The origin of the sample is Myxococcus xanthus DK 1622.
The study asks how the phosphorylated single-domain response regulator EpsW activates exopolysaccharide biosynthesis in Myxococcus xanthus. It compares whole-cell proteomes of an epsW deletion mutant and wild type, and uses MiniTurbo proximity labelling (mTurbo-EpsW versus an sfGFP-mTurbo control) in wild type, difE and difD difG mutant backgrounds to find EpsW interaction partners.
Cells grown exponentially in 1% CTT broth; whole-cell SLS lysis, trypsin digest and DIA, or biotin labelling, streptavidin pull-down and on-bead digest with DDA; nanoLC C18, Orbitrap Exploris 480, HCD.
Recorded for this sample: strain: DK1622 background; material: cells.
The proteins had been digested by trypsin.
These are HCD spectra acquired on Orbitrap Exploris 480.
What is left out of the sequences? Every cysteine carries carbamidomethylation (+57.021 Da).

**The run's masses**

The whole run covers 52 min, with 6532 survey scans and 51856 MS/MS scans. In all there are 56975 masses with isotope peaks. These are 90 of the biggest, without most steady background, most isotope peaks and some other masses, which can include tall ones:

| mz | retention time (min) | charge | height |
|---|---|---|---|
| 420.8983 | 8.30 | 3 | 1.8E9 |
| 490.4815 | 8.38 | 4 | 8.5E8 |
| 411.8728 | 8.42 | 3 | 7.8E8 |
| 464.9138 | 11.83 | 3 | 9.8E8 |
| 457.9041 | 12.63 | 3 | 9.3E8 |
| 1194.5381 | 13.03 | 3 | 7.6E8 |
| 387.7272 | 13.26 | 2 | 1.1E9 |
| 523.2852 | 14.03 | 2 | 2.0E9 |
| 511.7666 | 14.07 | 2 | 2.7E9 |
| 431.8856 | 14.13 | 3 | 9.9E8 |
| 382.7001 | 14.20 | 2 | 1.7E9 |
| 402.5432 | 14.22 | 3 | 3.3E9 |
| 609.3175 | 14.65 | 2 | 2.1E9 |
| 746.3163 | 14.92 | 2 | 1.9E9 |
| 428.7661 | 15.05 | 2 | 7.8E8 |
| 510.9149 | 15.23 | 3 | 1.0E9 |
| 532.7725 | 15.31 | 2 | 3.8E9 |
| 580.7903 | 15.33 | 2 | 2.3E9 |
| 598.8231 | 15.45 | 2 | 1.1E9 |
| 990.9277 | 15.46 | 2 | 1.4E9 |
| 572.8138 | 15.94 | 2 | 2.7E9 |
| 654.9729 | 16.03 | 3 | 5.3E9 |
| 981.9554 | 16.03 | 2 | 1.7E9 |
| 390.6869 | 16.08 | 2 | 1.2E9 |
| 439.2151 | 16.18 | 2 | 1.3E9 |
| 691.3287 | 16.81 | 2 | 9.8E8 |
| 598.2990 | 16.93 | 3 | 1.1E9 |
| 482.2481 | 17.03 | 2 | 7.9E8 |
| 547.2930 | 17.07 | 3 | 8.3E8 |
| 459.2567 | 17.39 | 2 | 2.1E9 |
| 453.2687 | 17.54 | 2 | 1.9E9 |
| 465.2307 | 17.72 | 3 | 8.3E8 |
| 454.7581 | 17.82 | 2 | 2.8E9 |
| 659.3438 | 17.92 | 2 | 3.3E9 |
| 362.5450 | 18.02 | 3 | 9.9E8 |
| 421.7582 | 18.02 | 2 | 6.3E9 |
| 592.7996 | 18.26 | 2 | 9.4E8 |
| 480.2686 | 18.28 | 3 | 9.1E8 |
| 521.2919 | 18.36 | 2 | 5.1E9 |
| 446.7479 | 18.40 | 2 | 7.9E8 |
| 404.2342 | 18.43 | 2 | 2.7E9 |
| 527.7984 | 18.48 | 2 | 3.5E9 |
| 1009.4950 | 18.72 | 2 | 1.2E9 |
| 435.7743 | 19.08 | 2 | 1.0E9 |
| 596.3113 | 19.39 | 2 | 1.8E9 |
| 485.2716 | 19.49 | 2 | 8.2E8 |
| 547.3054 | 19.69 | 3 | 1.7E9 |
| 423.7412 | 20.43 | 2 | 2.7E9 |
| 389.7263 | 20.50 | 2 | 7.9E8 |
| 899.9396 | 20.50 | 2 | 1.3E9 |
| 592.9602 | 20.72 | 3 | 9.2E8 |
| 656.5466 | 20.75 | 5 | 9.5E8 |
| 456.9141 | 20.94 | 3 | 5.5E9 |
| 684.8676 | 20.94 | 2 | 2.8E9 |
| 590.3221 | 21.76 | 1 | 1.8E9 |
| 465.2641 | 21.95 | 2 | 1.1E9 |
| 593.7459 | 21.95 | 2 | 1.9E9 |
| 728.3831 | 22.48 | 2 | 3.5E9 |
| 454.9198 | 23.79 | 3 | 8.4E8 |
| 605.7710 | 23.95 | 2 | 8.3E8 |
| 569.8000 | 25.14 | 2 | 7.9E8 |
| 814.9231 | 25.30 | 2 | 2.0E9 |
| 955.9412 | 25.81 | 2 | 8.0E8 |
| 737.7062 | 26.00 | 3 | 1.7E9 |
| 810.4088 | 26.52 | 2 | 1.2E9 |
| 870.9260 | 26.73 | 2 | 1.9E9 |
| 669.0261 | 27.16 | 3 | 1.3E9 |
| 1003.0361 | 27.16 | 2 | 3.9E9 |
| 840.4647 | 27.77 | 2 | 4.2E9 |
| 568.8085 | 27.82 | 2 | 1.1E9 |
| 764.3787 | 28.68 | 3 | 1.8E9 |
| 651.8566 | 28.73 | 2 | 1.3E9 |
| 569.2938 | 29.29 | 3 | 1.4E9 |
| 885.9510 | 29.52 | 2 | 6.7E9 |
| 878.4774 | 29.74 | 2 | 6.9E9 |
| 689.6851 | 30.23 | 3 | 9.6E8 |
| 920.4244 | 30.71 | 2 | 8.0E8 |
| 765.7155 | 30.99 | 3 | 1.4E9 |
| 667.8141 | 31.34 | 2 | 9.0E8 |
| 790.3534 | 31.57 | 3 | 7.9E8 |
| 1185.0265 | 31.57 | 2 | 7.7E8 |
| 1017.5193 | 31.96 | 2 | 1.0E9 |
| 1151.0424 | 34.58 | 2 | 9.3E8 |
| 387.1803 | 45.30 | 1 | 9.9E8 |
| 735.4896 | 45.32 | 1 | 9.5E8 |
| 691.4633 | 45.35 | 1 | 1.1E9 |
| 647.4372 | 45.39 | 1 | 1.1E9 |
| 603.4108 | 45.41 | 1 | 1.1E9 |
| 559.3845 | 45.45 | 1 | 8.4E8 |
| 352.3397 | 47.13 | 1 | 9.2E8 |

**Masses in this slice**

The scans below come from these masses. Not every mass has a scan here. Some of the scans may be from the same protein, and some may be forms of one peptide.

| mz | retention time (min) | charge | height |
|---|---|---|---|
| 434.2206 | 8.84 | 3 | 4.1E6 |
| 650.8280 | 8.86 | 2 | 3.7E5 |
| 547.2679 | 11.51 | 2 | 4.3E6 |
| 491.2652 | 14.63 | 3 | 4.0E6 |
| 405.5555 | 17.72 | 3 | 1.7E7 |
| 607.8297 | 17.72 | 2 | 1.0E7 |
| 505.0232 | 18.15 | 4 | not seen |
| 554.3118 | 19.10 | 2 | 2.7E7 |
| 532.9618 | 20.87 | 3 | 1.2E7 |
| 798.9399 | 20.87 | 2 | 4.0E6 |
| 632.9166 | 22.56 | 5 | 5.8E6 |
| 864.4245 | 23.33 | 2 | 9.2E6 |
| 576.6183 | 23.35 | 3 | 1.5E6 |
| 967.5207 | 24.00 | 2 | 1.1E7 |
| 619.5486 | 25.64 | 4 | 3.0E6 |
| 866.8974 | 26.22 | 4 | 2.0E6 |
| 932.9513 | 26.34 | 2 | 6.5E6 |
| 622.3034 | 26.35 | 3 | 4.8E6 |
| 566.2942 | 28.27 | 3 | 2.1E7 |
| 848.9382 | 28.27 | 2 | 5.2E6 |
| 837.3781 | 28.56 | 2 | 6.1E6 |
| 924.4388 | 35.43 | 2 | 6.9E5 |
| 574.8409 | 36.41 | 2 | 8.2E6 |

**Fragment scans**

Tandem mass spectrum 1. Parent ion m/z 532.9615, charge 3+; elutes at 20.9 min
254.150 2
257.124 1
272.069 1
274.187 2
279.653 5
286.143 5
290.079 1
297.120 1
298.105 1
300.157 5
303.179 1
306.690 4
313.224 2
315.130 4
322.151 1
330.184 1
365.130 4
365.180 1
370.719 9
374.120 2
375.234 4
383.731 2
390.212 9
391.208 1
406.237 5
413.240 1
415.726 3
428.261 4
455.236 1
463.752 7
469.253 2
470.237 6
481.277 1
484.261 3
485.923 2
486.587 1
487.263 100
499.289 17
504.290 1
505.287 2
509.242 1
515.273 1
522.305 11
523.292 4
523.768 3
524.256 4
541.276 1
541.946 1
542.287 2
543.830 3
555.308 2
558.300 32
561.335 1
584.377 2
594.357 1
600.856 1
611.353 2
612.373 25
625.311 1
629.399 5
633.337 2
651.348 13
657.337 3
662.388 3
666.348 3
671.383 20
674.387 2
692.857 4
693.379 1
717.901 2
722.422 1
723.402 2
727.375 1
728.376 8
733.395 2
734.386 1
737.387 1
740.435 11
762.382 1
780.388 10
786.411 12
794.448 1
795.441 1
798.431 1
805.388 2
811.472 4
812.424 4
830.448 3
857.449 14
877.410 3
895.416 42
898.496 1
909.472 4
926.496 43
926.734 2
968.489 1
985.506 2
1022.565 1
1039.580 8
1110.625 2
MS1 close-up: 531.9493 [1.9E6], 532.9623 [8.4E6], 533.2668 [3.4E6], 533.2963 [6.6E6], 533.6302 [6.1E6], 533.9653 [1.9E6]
Peptide candidates:
1. KALDALQADLAPSQR: confident
Protein: Conserved domain protein (MXAN_5701, Q1D0I4)
Identified fragments: y4 (487.263), b9 (926.496), y5 (558.300), b6 (612.373), y6 (671.383), b5 (499.289), y8 (857.449), y7 (786.411), b7 (740.435), b7^2+ (370.719), y3 (390.212), b10 (1039.580), b9^2+ (463.752), y4-NH3 (470.237), int ALD (300.157), y5^2+ (279.653), b8^2+ (406.237), b8 (811.472), b9-NH3 (909.472), int QAD (315.130), b6^2+ (306.690), b3 (313.224), b11 (1110.625), y4-H2O (469.253), a6 (584.377), y9 (985.506), b7-NH3 (723.402), y2 (303.179), b9-NH3^2+ (455.236), y9-NH3 (968.489), int LDAL (413.240), b6-H2O (594.357), b7-H2O (722.422), b8-NH3 (794.448), b5-H2O (481.277), y5-NH3 (541.276), a9 (898.496)
Apparently also in the isolation window: GIDEEFTVR, 2+, precursor 533.26. Ions: y2 (274.187), b3 (286.143), y3 (375.234), y4 (522.305), y5 (651.348), y6 (780.388), y7 (895.416)

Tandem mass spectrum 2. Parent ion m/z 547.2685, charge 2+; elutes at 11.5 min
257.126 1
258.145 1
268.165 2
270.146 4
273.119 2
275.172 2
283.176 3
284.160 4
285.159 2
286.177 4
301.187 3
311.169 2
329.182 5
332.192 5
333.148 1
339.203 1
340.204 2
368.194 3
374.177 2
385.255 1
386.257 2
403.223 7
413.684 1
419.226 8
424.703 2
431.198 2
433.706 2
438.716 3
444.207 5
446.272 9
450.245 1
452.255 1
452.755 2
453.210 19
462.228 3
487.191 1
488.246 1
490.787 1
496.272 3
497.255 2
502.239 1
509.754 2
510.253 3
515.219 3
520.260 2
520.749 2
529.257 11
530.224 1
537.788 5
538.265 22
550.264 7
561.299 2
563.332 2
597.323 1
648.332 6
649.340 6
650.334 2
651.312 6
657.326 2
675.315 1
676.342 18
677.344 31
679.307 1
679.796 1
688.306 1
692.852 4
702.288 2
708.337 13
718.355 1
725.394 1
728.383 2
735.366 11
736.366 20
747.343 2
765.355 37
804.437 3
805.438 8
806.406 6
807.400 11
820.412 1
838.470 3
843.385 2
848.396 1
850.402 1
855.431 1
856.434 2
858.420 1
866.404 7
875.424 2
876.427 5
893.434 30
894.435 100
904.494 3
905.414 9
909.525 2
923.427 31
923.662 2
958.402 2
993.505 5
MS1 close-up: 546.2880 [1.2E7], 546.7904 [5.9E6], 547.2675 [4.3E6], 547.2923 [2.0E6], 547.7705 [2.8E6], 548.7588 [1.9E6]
Peptide candidates:
1. GLGTGGTMSGAGK: confident
Protein: Cystathionine beta-synthase (MXAN_2041, Q1DAQ3)
Identified fragments: y9 (765.355), y11 (923.427), parent-H2O^2+ (538.265), y11-H2O^2+ (453.210), y8 (708.337), y11-H2O (905.414), y5 (419.226), y10 (866.404), y6 (550.264), y7 (651.312), y4 (332.192), b4 (329.182), b5-H2O (368.194), a4 (301.187), y12-H2O^2+ 13C (510.253), y9-H2O^2+ (374.177), y3 (275.172), y10^2+ (433.706), y12-H2O^2+ (509.754), y9-H2O (747.343), y10-H2O^2+ (424.703), int GTGG (273.119), b4-H2O (311.169), y10-H2O (848.396), y3-NH3 (258.145), b8 (675.315)

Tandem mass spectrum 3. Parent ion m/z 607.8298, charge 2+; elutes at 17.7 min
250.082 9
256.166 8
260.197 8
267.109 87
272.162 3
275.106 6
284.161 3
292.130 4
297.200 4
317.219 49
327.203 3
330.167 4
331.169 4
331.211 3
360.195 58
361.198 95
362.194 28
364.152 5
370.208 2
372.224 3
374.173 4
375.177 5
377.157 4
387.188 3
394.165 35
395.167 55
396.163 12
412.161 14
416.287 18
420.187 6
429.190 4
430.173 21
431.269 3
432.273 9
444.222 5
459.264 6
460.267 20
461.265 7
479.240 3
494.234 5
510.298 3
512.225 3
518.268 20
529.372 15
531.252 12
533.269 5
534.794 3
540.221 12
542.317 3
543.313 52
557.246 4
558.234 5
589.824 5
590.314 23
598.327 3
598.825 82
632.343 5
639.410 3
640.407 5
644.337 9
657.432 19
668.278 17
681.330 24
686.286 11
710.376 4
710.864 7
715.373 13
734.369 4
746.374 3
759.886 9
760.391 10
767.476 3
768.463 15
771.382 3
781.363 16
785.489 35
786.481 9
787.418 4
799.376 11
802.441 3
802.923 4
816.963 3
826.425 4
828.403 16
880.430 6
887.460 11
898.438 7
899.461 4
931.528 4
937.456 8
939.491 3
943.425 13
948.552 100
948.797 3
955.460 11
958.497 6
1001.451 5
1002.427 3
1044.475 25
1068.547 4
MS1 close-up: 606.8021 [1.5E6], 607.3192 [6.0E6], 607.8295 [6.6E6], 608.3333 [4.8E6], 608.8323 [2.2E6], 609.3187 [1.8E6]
Peptide candidates:
1. EHYQQLVGLK: confident
Protein: Conserved domain protein (MXAN_5701, Q1D0I4)
Identified fragments: y8 (948.552), b2 (267.109), parent-H2O^2+ (598.825), y9^2+ (543.313), y3 (317.219), y7 (785.489), b3 (430.173), y6 (657.432), y4 (416.287), b5-H2O (668.278), b6-H2O (781.363), y5 (529.372), y7-NH3 (768.463), b3-H2O (412.161), b4-H2O (540.221), b8 (955.460), b6 (799.376), b5 (686.286), y2 (260.197), b8-H2O (937.456), b7 (898.438), int YQQ (420.187), b7-H2O (880.430), b4 (558.234), y6-NH3 (640.407), int YQQL (533.269), int HYQ (429.190), b9 (1068.547), int YQ (292.130), y8-NH3 (931.528), int HYQQ (557.246), y9-NH3^2+ (534.794), a6 (771.382), int QQL (370.208)

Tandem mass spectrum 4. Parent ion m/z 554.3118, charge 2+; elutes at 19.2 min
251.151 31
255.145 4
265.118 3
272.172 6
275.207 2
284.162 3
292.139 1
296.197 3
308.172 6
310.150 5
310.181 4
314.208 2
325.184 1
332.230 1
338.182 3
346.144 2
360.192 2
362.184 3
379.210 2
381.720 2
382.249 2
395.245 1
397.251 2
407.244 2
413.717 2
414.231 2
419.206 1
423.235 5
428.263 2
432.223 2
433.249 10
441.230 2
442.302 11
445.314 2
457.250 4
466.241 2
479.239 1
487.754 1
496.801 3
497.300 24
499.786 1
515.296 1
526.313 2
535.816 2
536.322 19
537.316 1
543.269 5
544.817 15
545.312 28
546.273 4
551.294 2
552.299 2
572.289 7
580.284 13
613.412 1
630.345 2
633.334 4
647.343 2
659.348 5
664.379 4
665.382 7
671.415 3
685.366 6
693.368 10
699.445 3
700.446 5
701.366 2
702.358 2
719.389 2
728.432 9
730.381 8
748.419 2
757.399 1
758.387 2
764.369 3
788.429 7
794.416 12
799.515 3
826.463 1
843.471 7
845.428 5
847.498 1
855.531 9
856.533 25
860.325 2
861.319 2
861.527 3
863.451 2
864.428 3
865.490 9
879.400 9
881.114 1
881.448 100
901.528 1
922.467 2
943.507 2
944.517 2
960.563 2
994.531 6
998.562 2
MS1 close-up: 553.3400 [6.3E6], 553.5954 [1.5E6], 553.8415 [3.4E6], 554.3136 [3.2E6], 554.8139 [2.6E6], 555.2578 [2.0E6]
Peptide candidates:
1. LISTLNQYR: confident
Protein: Conserved domain protein (MXAN_5701, Q1D0I4)
Identified fragments: y7 (881.448), parent-H2O^2+ (545.312), y4 (580.284), y6 (794.416), y5 (693.368), y8 (994.531), b3-H2O (296.197), y7-NH3 (864.428), y2 (338.182), y3 (466.241), b3 (314.208), y7^2+ (441.230), y7-H2O^2+ (432.223)
Apparently also in the isolation window: LHGVSGIPVVK, 2+, precursor 553.34. Ions: b2 (251.151), b3 (308.172), b4 (407.244), y4 (442.302), b6 (551.294), b7 (664.379), y7 (699.445), y9 (855.531)

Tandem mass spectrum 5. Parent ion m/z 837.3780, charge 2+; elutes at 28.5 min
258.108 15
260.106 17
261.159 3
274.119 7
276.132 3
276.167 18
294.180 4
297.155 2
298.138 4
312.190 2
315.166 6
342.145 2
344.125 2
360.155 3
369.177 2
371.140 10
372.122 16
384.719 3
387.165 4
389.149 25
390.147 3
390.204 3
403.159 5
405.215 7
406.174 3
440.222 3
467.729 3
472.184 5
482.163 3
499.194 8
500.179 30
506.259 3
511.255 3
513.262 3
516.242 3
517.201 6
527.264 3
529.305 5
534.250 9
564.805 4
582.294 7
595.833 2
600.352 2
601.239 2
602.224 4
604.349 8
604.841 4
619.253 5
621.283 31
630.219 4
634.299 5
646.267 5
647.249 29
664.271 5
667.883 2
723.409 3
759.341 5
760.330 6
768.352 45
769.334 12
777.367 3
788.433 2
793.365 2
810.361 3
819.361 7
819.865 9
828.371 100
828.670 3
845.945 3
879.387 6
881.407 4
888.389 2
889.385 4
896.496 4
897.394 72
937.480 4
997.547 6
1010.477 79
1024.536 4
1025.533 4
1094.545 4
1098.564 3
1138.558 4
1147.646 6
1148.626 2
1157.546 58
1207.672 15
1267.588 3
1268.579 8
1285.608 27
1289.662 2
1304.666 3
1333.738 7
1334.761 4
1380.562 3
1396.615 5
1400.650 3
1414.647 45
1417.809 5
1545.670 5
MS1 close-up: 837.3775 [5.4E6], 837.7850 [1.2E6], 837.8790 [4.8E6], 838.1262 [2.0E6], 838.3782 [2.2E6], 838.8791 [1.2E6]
Peptide candidates:
1. QMEQFLEFSEETR: confident
Protein: Conserved domain protein (MXAN_5701, Q1D0I4)
Identified fragments: parent-H2O^2+ (828.371), y8 (1010.477), y7 (897.394), y9 (1157.546), y6 (768.352), y11 (1414.647), y5 (621.283), b4-NH3 (500.179), b5-NH3 (647.249), y10 (1285.608), b3 (389.149), y2 (276.167), b2 (260.106), b3-NH3 (372.122), int EQ (258.108), b3-H2O (371.140), y4 (534.250), b4-H2O (499.194), y10-NH3 (1268.579), y7-H2O (879.387), b4 (517.201), b6-NH3 (760.330), y12 (1545.670), b5 (664.271), y10-H2O^2+ (634.299), b5-H2O (646.267), b6-H2O (759.341), b7-NH3 (889.385), int QF (276.132), int FLE (390.204), y10-H2O (1267.588), int FL (261.159), b11-H2O (1380.562), b6 (777.367), y4-H2O (516.242), b7-H2O (888.389)

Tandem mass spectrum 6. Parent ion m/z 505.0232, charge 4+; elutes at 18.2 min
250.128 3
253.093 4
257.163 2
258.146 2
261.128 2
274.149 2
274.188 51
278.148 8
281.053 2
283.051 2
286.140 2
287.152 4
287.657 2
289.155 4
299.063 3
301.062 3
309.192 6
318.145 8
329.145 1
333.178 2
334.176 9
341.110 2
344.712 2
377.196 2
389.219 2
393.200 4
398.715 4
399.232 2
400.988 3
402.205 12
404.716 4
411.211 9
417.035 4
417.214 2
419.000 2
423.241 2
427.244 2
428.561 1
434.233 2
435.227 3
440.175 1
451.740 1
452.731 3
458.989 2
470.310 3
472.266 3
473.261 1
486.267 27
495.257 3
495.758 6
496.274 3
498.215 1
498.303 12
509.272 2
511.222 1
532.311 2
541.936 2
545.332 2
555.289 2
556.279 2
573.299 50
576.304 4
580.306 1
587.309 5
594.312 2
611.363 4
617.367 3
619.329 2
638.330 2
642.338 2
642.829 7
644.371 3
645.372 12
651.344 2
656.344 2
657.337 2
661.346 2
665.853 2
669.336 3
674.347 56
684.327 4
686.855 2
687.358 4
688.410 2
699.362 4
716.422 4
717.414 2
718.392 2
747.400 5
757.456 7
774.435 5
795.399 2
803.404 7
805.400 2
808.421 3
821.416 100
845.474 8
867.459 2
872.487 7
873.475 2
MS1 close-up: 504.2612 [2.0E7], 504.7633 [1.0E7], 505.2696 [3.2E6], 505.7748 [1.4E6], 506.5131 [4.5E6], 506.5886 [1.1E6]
Peptide candidates:
1. LREVFAQDNVAVVKDGEK: fairly confident
Protein: Cystathionine beta-synthase (MXAN_2041, Q1DAQ3)
Identified fragments: b4 (498.303), b5 (645.372), y8 (845.474), y12-NH3^2+ (642.829), y11^2+ (587.309), y7 (774.435), b6 (716.422), y5 (576.304), y13^2+ 13C (687.358), a4 (470.310), y12-H2O^2+ (642.338), y12^2+ (651.344), y8^2+ (423.241), b3 (399.232), y13^2+ (686.855), y3 (333.178), y2-H2O (258.146), a6 (688.410)
Apparently also in the isolation window: SVFTSPDVR, 2+, precursor 504.26. Ions: y2 (274.188), b3 (334.176), b4 (435.227), y4 (486.267), y5 (573.299), y6 (674.347), y7 (821.416)

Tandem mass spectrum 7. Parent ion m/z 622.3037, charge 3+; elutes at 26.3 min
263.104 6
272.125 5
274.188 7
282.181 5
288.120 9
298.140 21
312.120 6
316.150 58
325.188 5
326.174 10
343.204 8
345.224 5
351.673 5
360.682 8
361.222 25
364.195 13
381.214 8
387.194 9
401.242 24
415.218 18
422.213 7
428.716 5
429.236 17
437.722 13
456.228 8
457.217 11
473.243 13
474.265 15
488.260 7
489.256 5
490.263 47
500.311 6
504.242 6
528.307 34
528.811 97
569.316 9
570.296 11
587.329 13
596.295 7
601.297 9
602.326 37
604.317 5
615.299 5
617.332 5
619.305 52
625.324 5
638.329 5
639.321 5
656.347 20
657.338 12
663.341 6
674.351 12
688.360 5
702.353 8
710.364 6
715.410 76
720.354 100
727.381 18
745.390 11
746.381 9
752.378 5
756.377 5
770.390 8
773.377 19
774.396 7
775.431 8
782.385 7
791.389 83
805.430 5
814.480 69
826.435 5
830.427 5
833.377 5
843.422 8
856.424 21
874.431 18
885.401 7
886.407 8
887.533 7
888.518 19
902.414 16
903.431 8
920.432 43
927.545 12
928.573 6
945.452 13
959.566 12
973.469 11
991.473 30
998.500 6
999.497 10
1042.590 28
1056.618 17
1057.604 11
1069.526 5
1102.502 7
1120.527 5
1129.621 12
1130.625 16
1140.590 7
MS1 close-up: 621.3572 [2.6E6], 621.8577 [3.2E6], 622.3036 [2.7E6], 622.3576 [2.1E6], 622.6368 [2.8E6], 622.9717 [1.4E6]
Peptide candidates:
1. QLTMLSAEAEATEESVR: confident
Protein: Conserved domain protein (MXAN_5701, Q1D0I4)
Identified fragments: y6 (720.354), y7 (791.389), y5 (619.305), y4 (490.263), y8 (920.432), y9 (991.473), y3 (361.222), b8-H2O (856.424), b6-H2O (656.347), y7-H2O (773.377), b8 (874.431), b7-H2O (727.381), y8-H2O (902.414), y4-NH3 (473.243), b5 (587.329), b6-NH3 (657.338), b6 (674.351), b5-NH3 (570.296), y9-H2O (973.469), b7 (745.390), b4-NH3 (457.217), b3-NH3 (326.174), y7-H2O^2+ (387.194), b5-H2O (569.316), y5-H2O (601.297), int SAE (288.120), y6^2+ (360.682), b4-H2O (456.228), b3 (343.204), y6-H2O (702.353), y10-H2O (1102.502), y2 (274.188), b3-H2O (325.188), y6-H2O^2+ (351.673), int AEA (272.125), y10 (1120.527)
Apparently also in the isolation window: LSDIVLQEVAR, 2+, precursor 621.86. Ions: b3 (316.150), y3 (345.224), b4 (429.236), y4 (474.265), b5 (528.307), y5 (602.326), y6 (715.410), y7 (814.480), y9 (1042.590), y10 (1129.621)

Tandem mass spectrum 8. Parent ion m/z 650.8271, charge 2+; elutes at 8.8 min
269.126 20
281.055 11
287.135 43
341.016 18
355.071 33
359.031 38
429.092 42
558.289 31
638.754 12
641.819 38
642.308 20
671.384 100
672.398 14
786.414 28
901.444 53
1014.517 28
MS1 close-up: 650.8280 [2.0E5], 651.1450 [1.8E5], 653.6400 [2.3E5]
Peptide candidates:
1. ANTLDDPEAARK: fairly confident
Protein: Conserved domain protein (MXAN_5701, Q1D0I4)
Identified fragments: y6 (671.384), y8 (901.444), b3 (287.135), parent-H2O^2+ (641.819), y10^2+ (558.289), y7 (786.414), y9 (1014.517), parent-NH3^2+ (642.308), b3-H2O (269.126)

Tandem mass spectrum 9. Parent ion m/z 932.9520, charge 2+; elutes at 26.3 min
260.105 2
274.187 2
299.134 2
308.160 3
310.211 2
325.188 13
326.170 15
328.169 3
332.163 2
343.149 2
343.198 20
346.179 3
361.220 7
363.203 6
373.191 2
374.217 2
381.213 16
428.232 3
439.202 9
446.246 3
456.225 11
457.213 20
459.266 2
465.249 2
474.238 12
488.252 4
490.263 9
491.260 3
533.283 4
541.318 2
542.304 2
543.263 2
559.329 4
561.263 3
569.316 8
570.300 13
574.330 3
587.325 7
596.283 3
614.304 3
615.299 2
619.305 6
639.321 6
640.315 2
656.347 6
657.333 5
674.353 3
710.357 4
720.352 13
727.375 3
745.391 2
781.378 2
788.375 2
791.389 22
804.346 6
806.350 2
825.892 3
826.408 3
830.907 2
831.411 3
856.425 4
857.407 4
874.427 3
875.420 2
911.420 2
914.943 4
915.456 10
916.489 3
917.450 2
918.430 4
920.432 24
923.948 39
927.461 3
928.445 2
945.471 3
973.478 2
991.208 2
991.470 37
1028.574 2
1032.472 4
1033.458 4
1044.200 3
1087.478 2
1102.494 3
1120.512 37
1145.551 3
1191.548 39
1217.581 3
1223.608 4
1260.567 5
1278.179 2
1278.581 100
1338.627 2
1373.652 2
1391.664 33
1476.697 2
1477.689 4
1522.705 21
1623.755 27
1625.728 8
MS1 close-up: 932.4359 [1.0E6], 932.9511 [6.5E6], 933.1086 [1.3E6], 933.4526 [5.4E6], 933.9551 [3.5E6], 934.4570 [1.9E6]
The same neutral mass as scan 7, at another charge and at about the same time. Shared peaks include scan 7's y3, y4, y5, y6, y7, y8, y9 and y10.
Peptide candidates:
1. QLTMLSAEAEATEESVR: confident
Protein: Conserved domain protein (MXAN_5701, Q1D0I4)
Identified fragments: y12 (1278.581), y11 (1191.548), parent-H2O^2+ (923.948), y9 (991.470), y10 (1120.512), y13 (1391.664), y15 (1623.755), y8 (920.432), y7 (791.389), y14 (1522.705), b4-NH3 (457.213), b3 (343.198), b3-NH3 (326.170), y6 (720.352), b3-H2O (325.188), b5-NH3 (570.300), b4 (474.238), b4-H2O (456.225), y4 (490.263), b5-H2O (569.316), b5 (587.325), y3 (361.220), y5 (619.305), b6-H2O (656.347), y12-H2O (1260.567), b6-NH3 (657.333), b8-H2O (856.425), a5 (559.329), b8-NH3 (857.407), int LTM-H2O (328.169), b7-H2O (727.375), y10-H2O (1102.494), int LTM (346.179), b11 (1145.551), b8 (874.427), b9 (945.471), b6 (674.353), y11^2+ (596.283), b9-H2O (927.461), a4 (446.246), b9-NH3 (928.445), y13-H2O (1373.652), b7 (745.391), int LTML (459.266), y2 (274.187), int MLS (332.163)

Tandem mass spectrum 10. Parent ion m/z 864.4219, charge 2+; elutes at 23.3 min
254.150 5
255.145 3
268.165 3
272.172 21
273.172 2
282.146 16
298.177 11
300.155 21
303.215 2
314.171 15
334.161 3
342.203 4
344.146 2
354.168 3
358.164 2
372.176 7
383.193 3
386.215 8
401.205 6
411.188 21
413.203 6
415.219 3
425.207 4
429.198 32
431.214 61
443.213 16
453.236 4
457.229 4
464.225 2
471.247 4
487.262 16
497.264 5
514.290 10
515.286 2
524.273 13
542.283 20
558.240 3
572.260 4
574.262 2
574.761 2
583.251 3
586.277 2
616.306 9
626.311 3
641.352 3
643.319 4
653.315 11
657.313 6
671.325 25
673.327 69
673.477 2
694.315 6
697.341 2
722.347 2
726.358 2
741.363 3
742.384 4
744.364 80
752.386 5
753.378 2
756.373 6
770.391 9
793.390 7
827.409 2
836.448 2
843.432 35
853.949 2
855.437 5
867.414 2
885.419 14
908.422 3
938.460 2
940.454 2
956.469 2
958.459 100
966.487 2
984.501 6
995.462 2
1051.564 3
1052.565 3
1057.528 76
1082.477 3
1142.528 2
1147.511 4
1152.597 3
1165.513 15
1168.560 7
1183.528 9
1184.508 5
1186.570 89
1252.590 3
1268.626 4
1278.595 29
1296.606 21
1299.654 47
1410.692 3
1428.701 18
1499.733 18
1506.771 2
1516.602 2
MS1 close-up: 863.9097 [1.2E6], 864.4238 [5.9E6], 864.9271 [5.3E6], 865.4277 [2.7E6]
Peptide candidates:
1. EVAELEVDVAGETNPR: confident
Protein: Conserved domain protein (MXAN_5701, Q1D0I4)
Identified fragments: y9 (958.459), y11 (1186.570), y7 (744.364), y10 (1057.528), y6 (673.327), y12 (1299.654), y8 (843.432), b4 (429.198), b6 (671.325), b3 (300.155), y2 (272.172), b4-H2O (411.188), b5 (542.283), y13 (1428.701), y14 (1499.733), y4 (487.262), b3-H2O (282.146), int AELE (443.213), int AEL (314.171), b8 (885.419), b5-H2O (524.273), b6-H2O (653.315), a5 (514.290), y5 (616.306), b7 (770.391), y3 (386.215), y11-H2O (1168.560), int ELE (372.176), a4 (401.205), b7-H2O (752.386), int ELEV (471.247), int LEV (342.203), int LEVD (457.229), int ELE-H2O (354.168), y13-H2O (1410.692), y2-NH3 (255.145), y14-H2O^2+ (741.363), y9-H2O (940.454), y7-H2O (726.358), int EVD (344.146), b8-H2O (867.414), b9-H2O (966.487)

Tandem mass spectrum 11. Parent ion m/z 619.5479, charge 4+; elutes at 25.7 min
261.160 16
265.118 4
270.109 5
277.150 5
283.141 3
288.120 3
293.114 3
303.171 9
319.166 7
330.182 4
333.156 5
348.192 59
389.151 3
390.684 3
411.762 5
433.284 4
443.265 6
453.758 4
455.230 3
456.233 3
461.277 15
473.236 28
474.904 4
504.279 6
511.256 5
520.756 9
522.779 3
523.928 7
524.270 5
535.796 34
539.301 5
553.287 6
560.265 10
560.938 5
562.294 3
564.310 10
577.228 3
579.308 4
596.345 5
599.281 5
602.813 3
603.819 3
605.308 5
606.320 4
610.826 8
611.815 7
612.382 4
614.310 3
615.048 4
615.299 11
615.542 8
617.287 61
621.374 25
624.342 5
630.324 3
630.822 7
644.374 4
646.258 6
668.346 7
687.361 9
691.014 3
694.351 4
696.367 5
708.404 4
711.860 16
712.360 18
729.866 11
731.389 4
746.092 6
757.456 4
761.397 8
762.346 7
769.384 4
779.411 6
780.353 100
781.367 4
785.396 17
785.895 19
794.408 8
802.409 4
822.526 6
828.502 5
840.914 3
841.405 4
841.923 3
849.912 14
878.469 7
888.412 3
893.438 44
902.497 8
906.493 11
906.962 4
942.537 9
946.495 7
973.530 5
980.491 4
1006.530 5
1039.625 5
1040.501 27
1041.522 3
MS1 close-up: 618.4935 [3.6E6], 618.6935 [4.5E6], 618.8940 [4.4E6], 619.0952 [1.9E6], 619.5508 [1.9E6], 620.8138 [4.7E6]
Peptide candidates:
1. QMEQFLEFSEETRGPLPHGSR: fairly confident
Protein: Conserved domain protein (MXAN_5701, Q1D0I4)
Identified fragments: y14^2+ 13C (785.895), y13^2+ 13C (712.360), y14^2+ (785.396), y13^2+ (711.860), y15^2+ (849.912), parent-NH3^4+ (615.299), y12^2+ (668.346), y14^3+ (523.928), y5 (553.287), b5-H2O (646.258), y5^2+ (277.150), y10^2+ (539.301), y15-NH3^2+ (841.405), y13^3+ (474.904), parent-H2O^4+ (615.048), y4 (456.233), y11^2+ (603.819), y15-H2O^2+ (840.914), b3 (389.151)
Apparently also in the isolation window: LAINAIQLGQAK, 2+, precursor 620.37. Ions: y6 (644.374), y7 (757.456), y8 (828.502), y9 (942.537)

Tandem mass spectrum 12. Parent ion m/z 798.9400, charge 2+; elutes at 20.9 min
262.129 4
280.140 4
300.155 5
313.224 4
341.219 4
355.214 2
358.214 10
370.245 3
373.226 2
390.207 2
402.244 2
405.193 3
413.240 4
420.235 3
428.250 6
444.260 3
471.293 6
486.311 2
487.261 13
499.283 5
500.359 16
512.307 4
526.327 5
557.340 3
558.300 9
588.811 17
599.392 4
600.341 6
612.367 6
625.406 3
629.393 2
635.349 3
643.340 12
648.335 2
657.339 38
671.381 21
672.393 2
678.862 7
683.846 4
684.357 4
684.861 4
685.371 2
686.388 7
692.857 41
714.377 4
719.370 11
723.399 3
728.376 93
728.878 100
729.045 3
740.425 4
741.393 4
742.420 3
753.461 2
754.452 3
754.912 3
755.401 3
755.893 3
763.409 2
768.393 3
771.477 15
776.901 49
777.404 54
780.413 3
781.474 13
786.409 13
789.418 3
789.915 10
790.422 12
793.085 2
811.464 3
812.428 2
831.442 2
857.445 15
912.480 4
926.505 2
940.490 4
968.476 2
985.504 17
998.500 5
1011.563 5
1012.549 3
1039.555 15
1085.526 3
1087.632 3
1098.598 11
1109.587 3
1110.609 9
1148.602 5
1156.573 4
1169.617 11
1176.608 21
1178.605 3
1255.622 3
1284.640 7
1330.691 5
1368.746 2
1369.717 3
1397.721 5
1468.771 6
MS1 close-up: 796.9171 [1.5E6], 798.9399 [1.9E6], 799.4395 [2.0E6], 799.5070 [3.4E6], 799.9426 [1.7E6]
Same neutral mass as scan 1, at another charge and at about the same time. Recurring here: that scan's b11, y3, y4, y5, y6, y7, y8 and y9.
Peptide candidates:
1. KALDALQADLAPSQR: confident
Protein: Conserved domain protein (MXAN_5701, Q1D0I4)
Identified fragments: y6 (671.381), y9 (985.504), y8 (857.445), y4 (487.261), y7 (786.409), parent-NH3^2+ (790.422), y10 (1098.598), y11 (1169.617), y5 (558.300), b11 (1110.609), y12 (1284.640), b6 (612.367), y14 (1468.771), b4 (428.250), a5 (471.293), int ALD (300.155), y13 (1397.721), b5 (499.283), int LDAL (413.240), b7 (740.425), b3 (313.224), b7-NH3 (723.399), y7-H2O (768.393), b8 (811.464), y9-NH3 (968.476), b9 (926.505), y3 (390.207)

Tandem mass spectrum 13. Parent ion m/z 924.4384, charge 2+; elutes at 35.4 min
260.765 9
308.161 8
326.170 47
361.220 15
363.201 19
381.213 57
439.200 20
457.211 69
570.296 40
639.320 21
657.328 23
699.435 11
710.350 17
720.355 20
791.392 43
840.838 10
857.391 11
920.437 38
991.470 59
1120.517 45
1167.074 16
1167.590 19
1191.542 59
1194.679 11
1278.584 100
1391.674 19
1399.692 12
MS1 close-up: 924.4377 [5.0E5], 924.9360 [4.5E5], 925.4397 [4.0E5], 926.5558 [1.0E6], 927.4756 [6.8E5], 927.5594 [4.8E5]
Relative to scan 7, this peptide measures about 17.03 Da lighter. Shared peaks include that scan's y3, y6, y7, y8, y9 and y10. Moved by the same mass: scan 7's b3 to 326.170, b5 to 570.296, b6 to 657.328.
Peptide candidates:
1. [Gln->pyro-Glu]-QLTMLSAEAEATEESVR: confident
Protein: Conserved domain protein (MXAN_5701, Q1D0I4)
Identified fragments: y12 (1278.584), b4 (457.211), y11 (1191.542), y9 (991.470), b3 (326.170), y10 (1120.517), y7 (791.392), b5 (570.296), y8 (920.437), b6 (657.328), b6-H2O (639.320), y6 (720.355), b4-H2O (439.200), y13 (1391.674), b7-H2O (710.350), y3 (361.220), b3-H2O (308.161)

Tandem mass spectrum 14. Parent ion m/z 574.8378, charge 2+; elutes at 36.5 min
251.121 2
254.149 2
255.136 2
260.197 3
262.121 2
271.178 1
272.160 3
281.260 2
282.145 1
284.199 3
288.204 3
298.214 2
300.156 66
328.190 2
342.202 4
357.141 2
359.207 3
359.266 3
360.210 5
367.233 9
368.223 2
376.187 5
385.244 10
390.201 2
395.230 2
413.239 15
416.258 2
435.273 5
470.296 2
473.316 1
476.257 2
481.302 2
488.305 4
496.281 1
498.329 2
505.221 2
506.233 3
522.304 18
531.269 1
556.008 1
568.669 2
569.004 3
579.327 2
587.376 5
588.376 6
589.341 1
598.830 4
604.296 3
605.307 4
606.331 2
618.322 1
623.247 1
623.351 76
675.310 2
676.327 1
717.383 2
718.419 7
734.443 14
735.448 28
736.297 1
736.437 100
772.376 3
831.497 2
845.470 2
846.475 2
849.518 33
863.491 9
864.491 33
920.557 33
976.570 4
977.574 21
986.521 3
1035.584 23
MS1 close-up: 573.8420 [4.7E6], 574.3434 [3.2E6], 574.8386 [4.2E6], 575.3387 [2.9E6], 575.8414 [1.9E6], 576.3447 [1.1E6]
Peptide candidates:
1. LDALLTSFLR: confident
Protein: Conserved domain protein (MXAN_5701, Q1D0I4)
Identified fragments: y6 (736.437), y5 (623.351), b3 (300.156), y8 (920.557), y7 (849.518), y9 (1035.584), y4 (522.304), b4 (413.239), a4 (385.244), y6-H2O (718.419), y3 (435.273), y6-NH3^2+ (360.210), a3 (272.160), y2 (288.204), b4-H2O (395.230), y7-H2O^2+ (416.258), y5-NH3 (606.331), int ALL (298.214), y2-NH3 (271.178), b3-H2O (282.145)
Apparently also in the isolation window: GIIEFVEVLK, 2+, precursor 573.84. Ions: y2 (260.197), b3 (284.199), y3 (359.266), y4 (488.305), y5 (587.376), y6 (734.443), y7 (863.491), y8 (976.570)

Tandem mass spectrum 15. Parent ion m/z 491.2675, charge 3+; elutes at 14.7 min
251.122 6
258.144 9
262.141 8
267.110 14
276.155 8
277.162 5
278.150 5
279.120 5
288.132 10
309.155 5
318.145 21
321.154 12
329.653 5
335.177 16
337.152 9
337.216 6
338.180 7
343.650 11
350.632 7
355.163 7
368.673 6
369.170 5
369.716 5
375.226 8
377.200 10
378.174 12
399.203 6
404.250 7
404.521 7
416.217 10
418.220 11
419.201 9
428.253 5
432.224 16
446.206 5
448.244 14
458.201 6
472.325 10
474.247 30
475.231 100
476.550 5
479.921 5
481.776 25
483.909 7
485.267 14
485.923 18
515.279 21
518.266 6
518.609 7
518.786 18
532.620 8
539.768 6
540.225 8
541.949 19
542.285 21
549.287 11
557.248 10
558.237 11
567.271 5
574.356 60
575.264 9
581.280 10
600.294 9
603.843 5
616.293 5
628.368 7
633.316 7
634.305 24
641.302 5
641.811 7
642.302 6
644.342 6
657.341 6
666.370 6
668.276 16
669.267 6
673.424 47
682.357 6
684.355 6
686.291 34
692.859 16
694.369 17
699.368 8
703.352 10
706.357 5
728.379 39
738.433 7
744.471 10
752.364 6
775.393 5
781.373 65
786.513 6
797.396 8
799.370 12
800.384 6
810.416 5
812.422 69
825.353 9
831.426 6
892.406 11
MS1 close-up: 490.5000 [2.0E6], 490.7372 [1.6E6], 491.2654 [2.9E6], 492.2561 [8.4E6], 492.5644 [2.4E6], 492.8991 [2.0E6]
Against scan 3, this peptide measures about 257.14 Da heavier. Shared peaks include scan 3's b2, b4, b5 and b6. Shifted by that mass: scan 3's y3 to 574.356 (y5 here), y4 to 673.424 (y6 here), y5 to 786.513 (y7 here).
Peptide candidates:
1. EHYQQLVGLKEK: confident
Protein: Conserved domain protein (MXAN_5701, Q1D0I4)
Identified fragments: b6-H2O (781.373), y5 (574.356), y6 (673.424), b5 (686.291), b5-H2O (668.276), parent-H2O^3+ (485.267), b2 (267.110), b6 (799.370), b5^2+ (343.650), b4 (558.237), int HYQQ (557.248), y2-H2O (258.144), b4-H2O (540.225), y2 (276.155), y3 (404.250), y7 (786.513), y6^2+ (337.216), b5-NH3 (669.267), int GLKE (428.253)
Apparently also in the isolation window: RFNYLHYTADKTATEK, 4+, precursor 490.25. Ions: y3 (377.200), b3 (418.220), y5 (549.287), b4 (581.280), b5 (694.369), b6 (831.426)

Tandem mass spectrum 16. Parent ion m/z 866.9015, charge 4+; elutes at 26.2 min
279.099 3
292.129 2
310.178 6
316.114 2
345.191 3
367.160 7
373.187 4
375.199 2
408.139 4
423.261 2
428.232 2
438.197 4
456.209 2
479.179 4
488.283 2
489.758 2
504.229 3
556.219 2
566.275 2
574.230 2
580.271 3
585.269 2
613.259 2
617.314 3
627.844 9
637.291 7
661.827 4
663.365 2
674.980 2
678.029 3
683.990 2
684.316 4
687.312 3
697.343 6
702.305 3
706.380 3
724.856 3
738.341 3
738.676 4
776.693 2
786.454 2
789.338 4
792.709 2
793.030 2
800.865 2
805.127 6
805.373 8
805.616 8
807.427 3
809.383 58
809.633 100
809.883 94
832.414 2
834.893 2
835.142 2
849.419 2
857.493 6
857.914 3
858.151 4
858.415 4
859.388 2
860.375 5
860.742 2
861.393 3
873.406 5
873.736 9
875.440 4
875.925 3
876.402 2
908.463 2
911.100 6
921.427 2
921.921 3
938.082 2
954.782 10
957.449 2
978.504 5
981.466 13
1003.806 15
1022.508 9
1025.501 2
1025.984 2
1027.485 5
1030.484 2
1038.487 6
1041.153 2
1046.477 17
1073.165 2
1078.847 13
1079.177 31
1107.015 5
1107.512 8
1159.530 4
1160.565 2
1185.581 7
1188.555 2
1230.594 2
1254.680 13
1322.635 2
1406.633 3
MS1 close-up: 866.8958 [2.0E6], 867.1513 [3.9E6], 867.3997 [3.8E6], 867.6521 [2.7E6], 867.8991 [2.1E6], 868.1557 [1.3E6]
Peptide candidates:
1. ETPGAFMLNQYHNPDNIEAHYNTTGPEIYK: confident
Protein: Cystathionine beta-synthase (MXAN_2041, Q1DAQ3)
Identified fragments: y28^4+ 13C (809.633), y14-NH3^2+ (809.883), y28^4+ (809.383), y28^3+ 13C (1079.177), y27^3+ (1046.477), y25^3+ (1003.806), y17^2+ (981.466), y28^3+ (1078.847), y24^3+ (954.782), y22^3+ 13C (873.736), y9 (1022.508), y19^2+ 13C (1107.512), b4-H2O (367.160), y10 (1185.581), y2 (310.178), y23^3+ (911.100), y12^2+ (697.343), y18^2+ (1038.487), y26^3+ (1027.485), y22^3+ (873.406), y19^2+ (1107.015), y19^3+ 13C (738.676), y15^2+ (875.440), b5-H2O (438.197), int PGAF (373.187), y11^2+ (661.827), y7 (807.427), y6 (706.380), int PGAFML (617.314), y19^3+ (738.341), int PGAFM (504.229), y11 (1322.635), y8 (908.463), b14^2+ (800.865), y20^2+ (1188.555), b5 (456.209), y3 (423.261), b6-H2O (585.269), int QY (292.129), y20^3+ (792.709)

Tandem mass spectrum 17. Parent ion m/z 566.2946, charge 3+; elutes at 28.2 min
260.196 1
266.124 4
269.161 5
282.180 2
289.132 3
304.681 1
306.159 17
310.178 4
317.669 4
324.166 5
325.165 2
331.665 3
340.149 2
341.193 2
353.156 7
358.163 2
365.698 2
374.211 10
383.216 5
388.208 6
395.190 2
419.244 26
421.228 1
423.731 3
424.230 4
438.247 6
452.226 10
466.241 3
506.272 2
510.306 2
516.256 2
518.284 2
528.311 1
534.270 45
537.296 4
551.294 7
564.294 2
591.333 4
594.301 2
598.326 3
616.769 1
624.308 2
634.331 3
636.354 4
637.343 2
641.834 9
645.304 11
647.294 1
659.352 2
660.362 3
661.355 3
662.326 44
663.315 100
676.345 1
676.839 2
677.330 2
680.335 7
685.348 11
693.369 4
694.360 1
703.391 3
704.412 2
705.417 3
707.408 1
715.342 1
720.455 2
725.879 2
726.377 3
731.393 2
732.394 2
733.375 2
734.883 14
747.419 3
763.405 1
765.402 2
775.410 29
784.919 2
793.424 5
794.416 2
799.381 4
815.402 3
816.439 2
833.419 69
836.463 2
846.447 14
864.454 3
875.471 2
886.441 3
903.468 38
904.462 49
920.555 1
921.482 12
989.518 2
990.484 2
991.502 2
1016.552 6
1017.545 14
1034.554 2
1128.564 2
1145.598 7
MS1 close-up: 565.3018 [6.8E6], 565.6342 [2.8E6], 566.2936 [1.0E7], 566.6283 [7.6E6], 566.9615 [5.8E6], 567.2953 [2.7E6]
Peptide candidates:
1. EVVSHQLAGIEDLMR: confident
Protein: Conserved domain protein (MXAN_5701, Q1D0I4)
Identified fragments: y5 (663.315), y7 (833.419), y8 (904.462), y4 (534.270), b6-H2O (662.326), b9-H2O (903.468), b7-H2O (775.410), y3 (419.244), y2 (306.159), y9 (1017.545), y13^2+ (734.883), b8-H2O (846.447), b9 (921.482), y12^2+ (685.348), y5-H2O (645.304), int VSHQ (452.226), y11^2+ (641.834), int SHQ (353.156), y10 (1145.598), b6 (680.335), b7-H2O^2+ (388.208), b10-H2O (1016.552), b7 (793.424), int VSH (324.166), int HQ (266.124), b3-H2O (310.178), b8-H2O^2+ 13C (424.230), b8-H2O^2+ (423.731), int SHQL (466.241), y2-NH3 (289.132), y13-NH3^2+ (726.377), y8-H2O (886.441), b6-H2O^2+ (331.665), y7-H2O (815.402), b8 (864.454), int IED-H2O (340.149), y4-H2O (516.256), int IED (358.163), y12-NH3^2+ (676.839), b10 (1034.554), y10-NH3 (1128.564), a8 (836.463), y10-H2O^2+ (564.294), y13-H2O^2+ (725.879), y12-H2O^2+ (676.345)

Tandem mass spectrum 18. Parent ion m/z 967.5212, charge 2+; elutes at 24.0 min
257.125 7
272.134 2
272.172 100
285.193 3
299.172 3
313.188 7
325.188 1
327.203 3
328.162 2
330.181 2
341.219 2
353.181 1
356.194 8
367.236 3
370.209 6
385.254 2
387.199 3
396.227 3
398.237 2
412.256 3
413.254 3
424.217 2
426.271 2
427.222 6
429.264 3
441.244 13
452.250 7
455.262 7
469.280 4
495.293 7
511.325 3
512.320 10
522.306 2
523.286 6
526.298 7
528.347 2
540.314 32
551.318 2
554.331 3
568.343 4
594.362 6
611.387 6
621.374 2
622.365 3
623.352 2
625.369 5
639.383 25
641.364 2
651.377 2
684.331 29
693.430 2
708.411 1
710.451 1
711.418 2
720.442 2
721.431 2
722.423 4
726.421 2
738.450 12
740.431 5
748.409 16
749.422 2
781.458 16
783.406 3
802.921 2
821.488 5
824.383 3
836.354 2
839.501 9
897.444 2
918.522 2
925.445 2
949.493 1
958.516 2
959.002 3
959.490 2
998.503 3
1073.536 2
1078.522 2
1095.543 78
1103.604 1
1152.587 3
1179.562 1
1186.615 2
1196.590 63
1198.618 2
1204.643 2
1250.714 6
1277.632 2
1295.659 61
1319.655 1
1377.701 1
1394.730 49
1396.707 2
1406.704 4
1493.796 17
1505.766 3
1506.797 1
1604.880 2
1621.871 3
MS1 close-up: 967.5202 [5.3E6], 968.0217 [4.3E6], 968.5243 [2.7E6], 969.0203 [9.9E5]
Peptide candidates:
1. ALGAQVVVTPTNVPAEDPR: confident
Protein: Cystathionine beta-synthase (MXAN_2041, Q1DAQ3)
Identified fragments: y2 (272.172), y10 (1095.543), y11 (1196.590), y12 (1295.659), y13 (1394.730), b6 (540.314), y6 (684.331), b7 (639.383), y14 (1493.796), b5 (441.244), b8 (738.450), a6 (512.320), b9 (839.501), int GAQV (356.194), int GAQ (257.125), b4 (313.188), b13 (1250.714), b6-NH3 (523.286), int LGAQ (370.209), a7 (611.387), b9-H2O (821.488), y7 (783.406), int QVV (327.203), a5 (413.254), a4 (285.193), int AQV (299.172), parent-NH3^2+ (959.002), y3 (387.199), b6-H2O (522.306), parent-H2O^2+ (958.516), int QVVV (426.271), b7-H2O (621.374), y8 (897.444), b5-NH3 (424.217), b8-NH3 (721.431), y10-NH3 (1078.522), int AQVV (398.237), y15-NH3^2+ (802.921), b8-H2O (720.442), a8 (710.451), y13-NH3 (1377.701), y11-NH3 (1179.562)

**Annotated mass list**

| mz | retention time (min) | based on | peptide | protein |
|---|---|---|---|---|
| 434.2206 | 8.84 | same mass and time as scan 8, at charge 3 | ANTLDDPEAARK | Conserved domain protein (Q1D0I4) |
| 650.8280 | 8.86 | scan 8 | ANTLDDPEAARK | Conserved domain protein (Q1D0I4) |
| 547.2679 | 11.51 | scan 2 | GLGTGGTMSGAGK | Cystathionine beta-synthase (Q1DAQ3) |
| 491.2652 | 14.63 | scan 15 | EHYQQLVGLKEK | Conserved domain protein (Q1D0I4) |
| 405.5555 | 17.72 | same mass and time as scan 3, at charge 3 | EHYQQLVGLK | Conserved domain protein (Q1D0I4) |
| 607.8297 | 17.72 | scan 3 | EHYQQLVGLK | Conserved domain protein (Q1D0I4) |
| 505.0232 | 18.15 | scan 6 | LREVFAQDNVAVVKDGEK | Cystathionine beta-synthase (Q1DAQ3) |
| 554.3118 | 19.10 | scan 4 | LISTLNQYR | Conserved domain protein (Q1D0I4) |
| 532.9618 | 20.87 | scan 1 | KALDALQADLAPSQR | Conserved domain protein (Q1D0I4) |
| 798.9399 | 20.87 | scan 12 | KALDALQADLAPSQR | Conserved domain protein (Q1D0I4) |
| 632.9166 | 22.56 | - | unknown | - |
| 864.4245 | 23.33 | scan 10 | EVAELEVDVAGETNPR | Conserved domain protein (Q1D0I4) |
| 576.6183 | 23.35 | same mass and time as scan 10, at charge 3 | EVAELEVDVAGETNPR | Conserved domain protein (Q1D0I4) |
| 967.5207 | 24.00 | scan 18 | ALGAQVVVTPTNVPAEDPR | Cystathionine beta-synthase (Q1DAQ3) |
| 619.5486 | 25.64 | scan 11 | QMEQFLEFSEETRGPLPHGSR | Conserved domain protein (Q1D0I4) |
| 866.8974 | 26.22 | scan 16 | ETPGAFMLNQYHNPDNIEAHYNTTGPEIYK | Cystathionine beta-synthase (Q1DAQ3) |
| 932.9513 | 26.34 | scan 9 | QLTMLSAEAEATEESVR | Conserved domain protein (Q1D0I4) |
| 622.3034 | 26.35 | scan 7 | QLTMLSAEAEATEESVR | Conserved domain protein (Q1D0I4) |
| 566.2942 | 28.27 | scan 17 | EVVSHQLAGIEDLMR | Conserved domain protein (Q1D0I4) |
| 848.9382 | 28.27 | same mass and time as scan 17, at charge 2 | EVVSHQLAGIEDLMR | Conserved domain protein (Q1D0I4) |
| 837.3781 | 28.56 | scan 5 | QMEQFLEFSEETR | Conserved domain protein (Q1D0I4) |
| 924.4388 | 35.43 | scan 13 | [Gln->pyro-Glu]-QLTMLSAEAEATEESVR | Conserved domain protein (Q1D0I4) |
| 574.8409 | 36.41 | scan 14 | LDALLTSFLR | Conserved domain protein (Q1D0I4) |

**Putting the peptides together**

- Scans 1, 3, 4, 5, 7, 8, 9, 10, 11, 12, 13, 14, 15 and 17: 11 peptides of Conserved domain protein (MXAN_5701, Q1D0I4). These scans cover residues 63-100, 122-140, 154-169, 196-210 and 228-265 of its 267 residues.
- Scans 2, 6, 16 and 18: 4 peptides of Cystathionine beta-synthase (MXAN_2041, Q1DAQ3). These scans cover residues 108-126, 138-167, 179-191 and 419-436 of its 455 residues.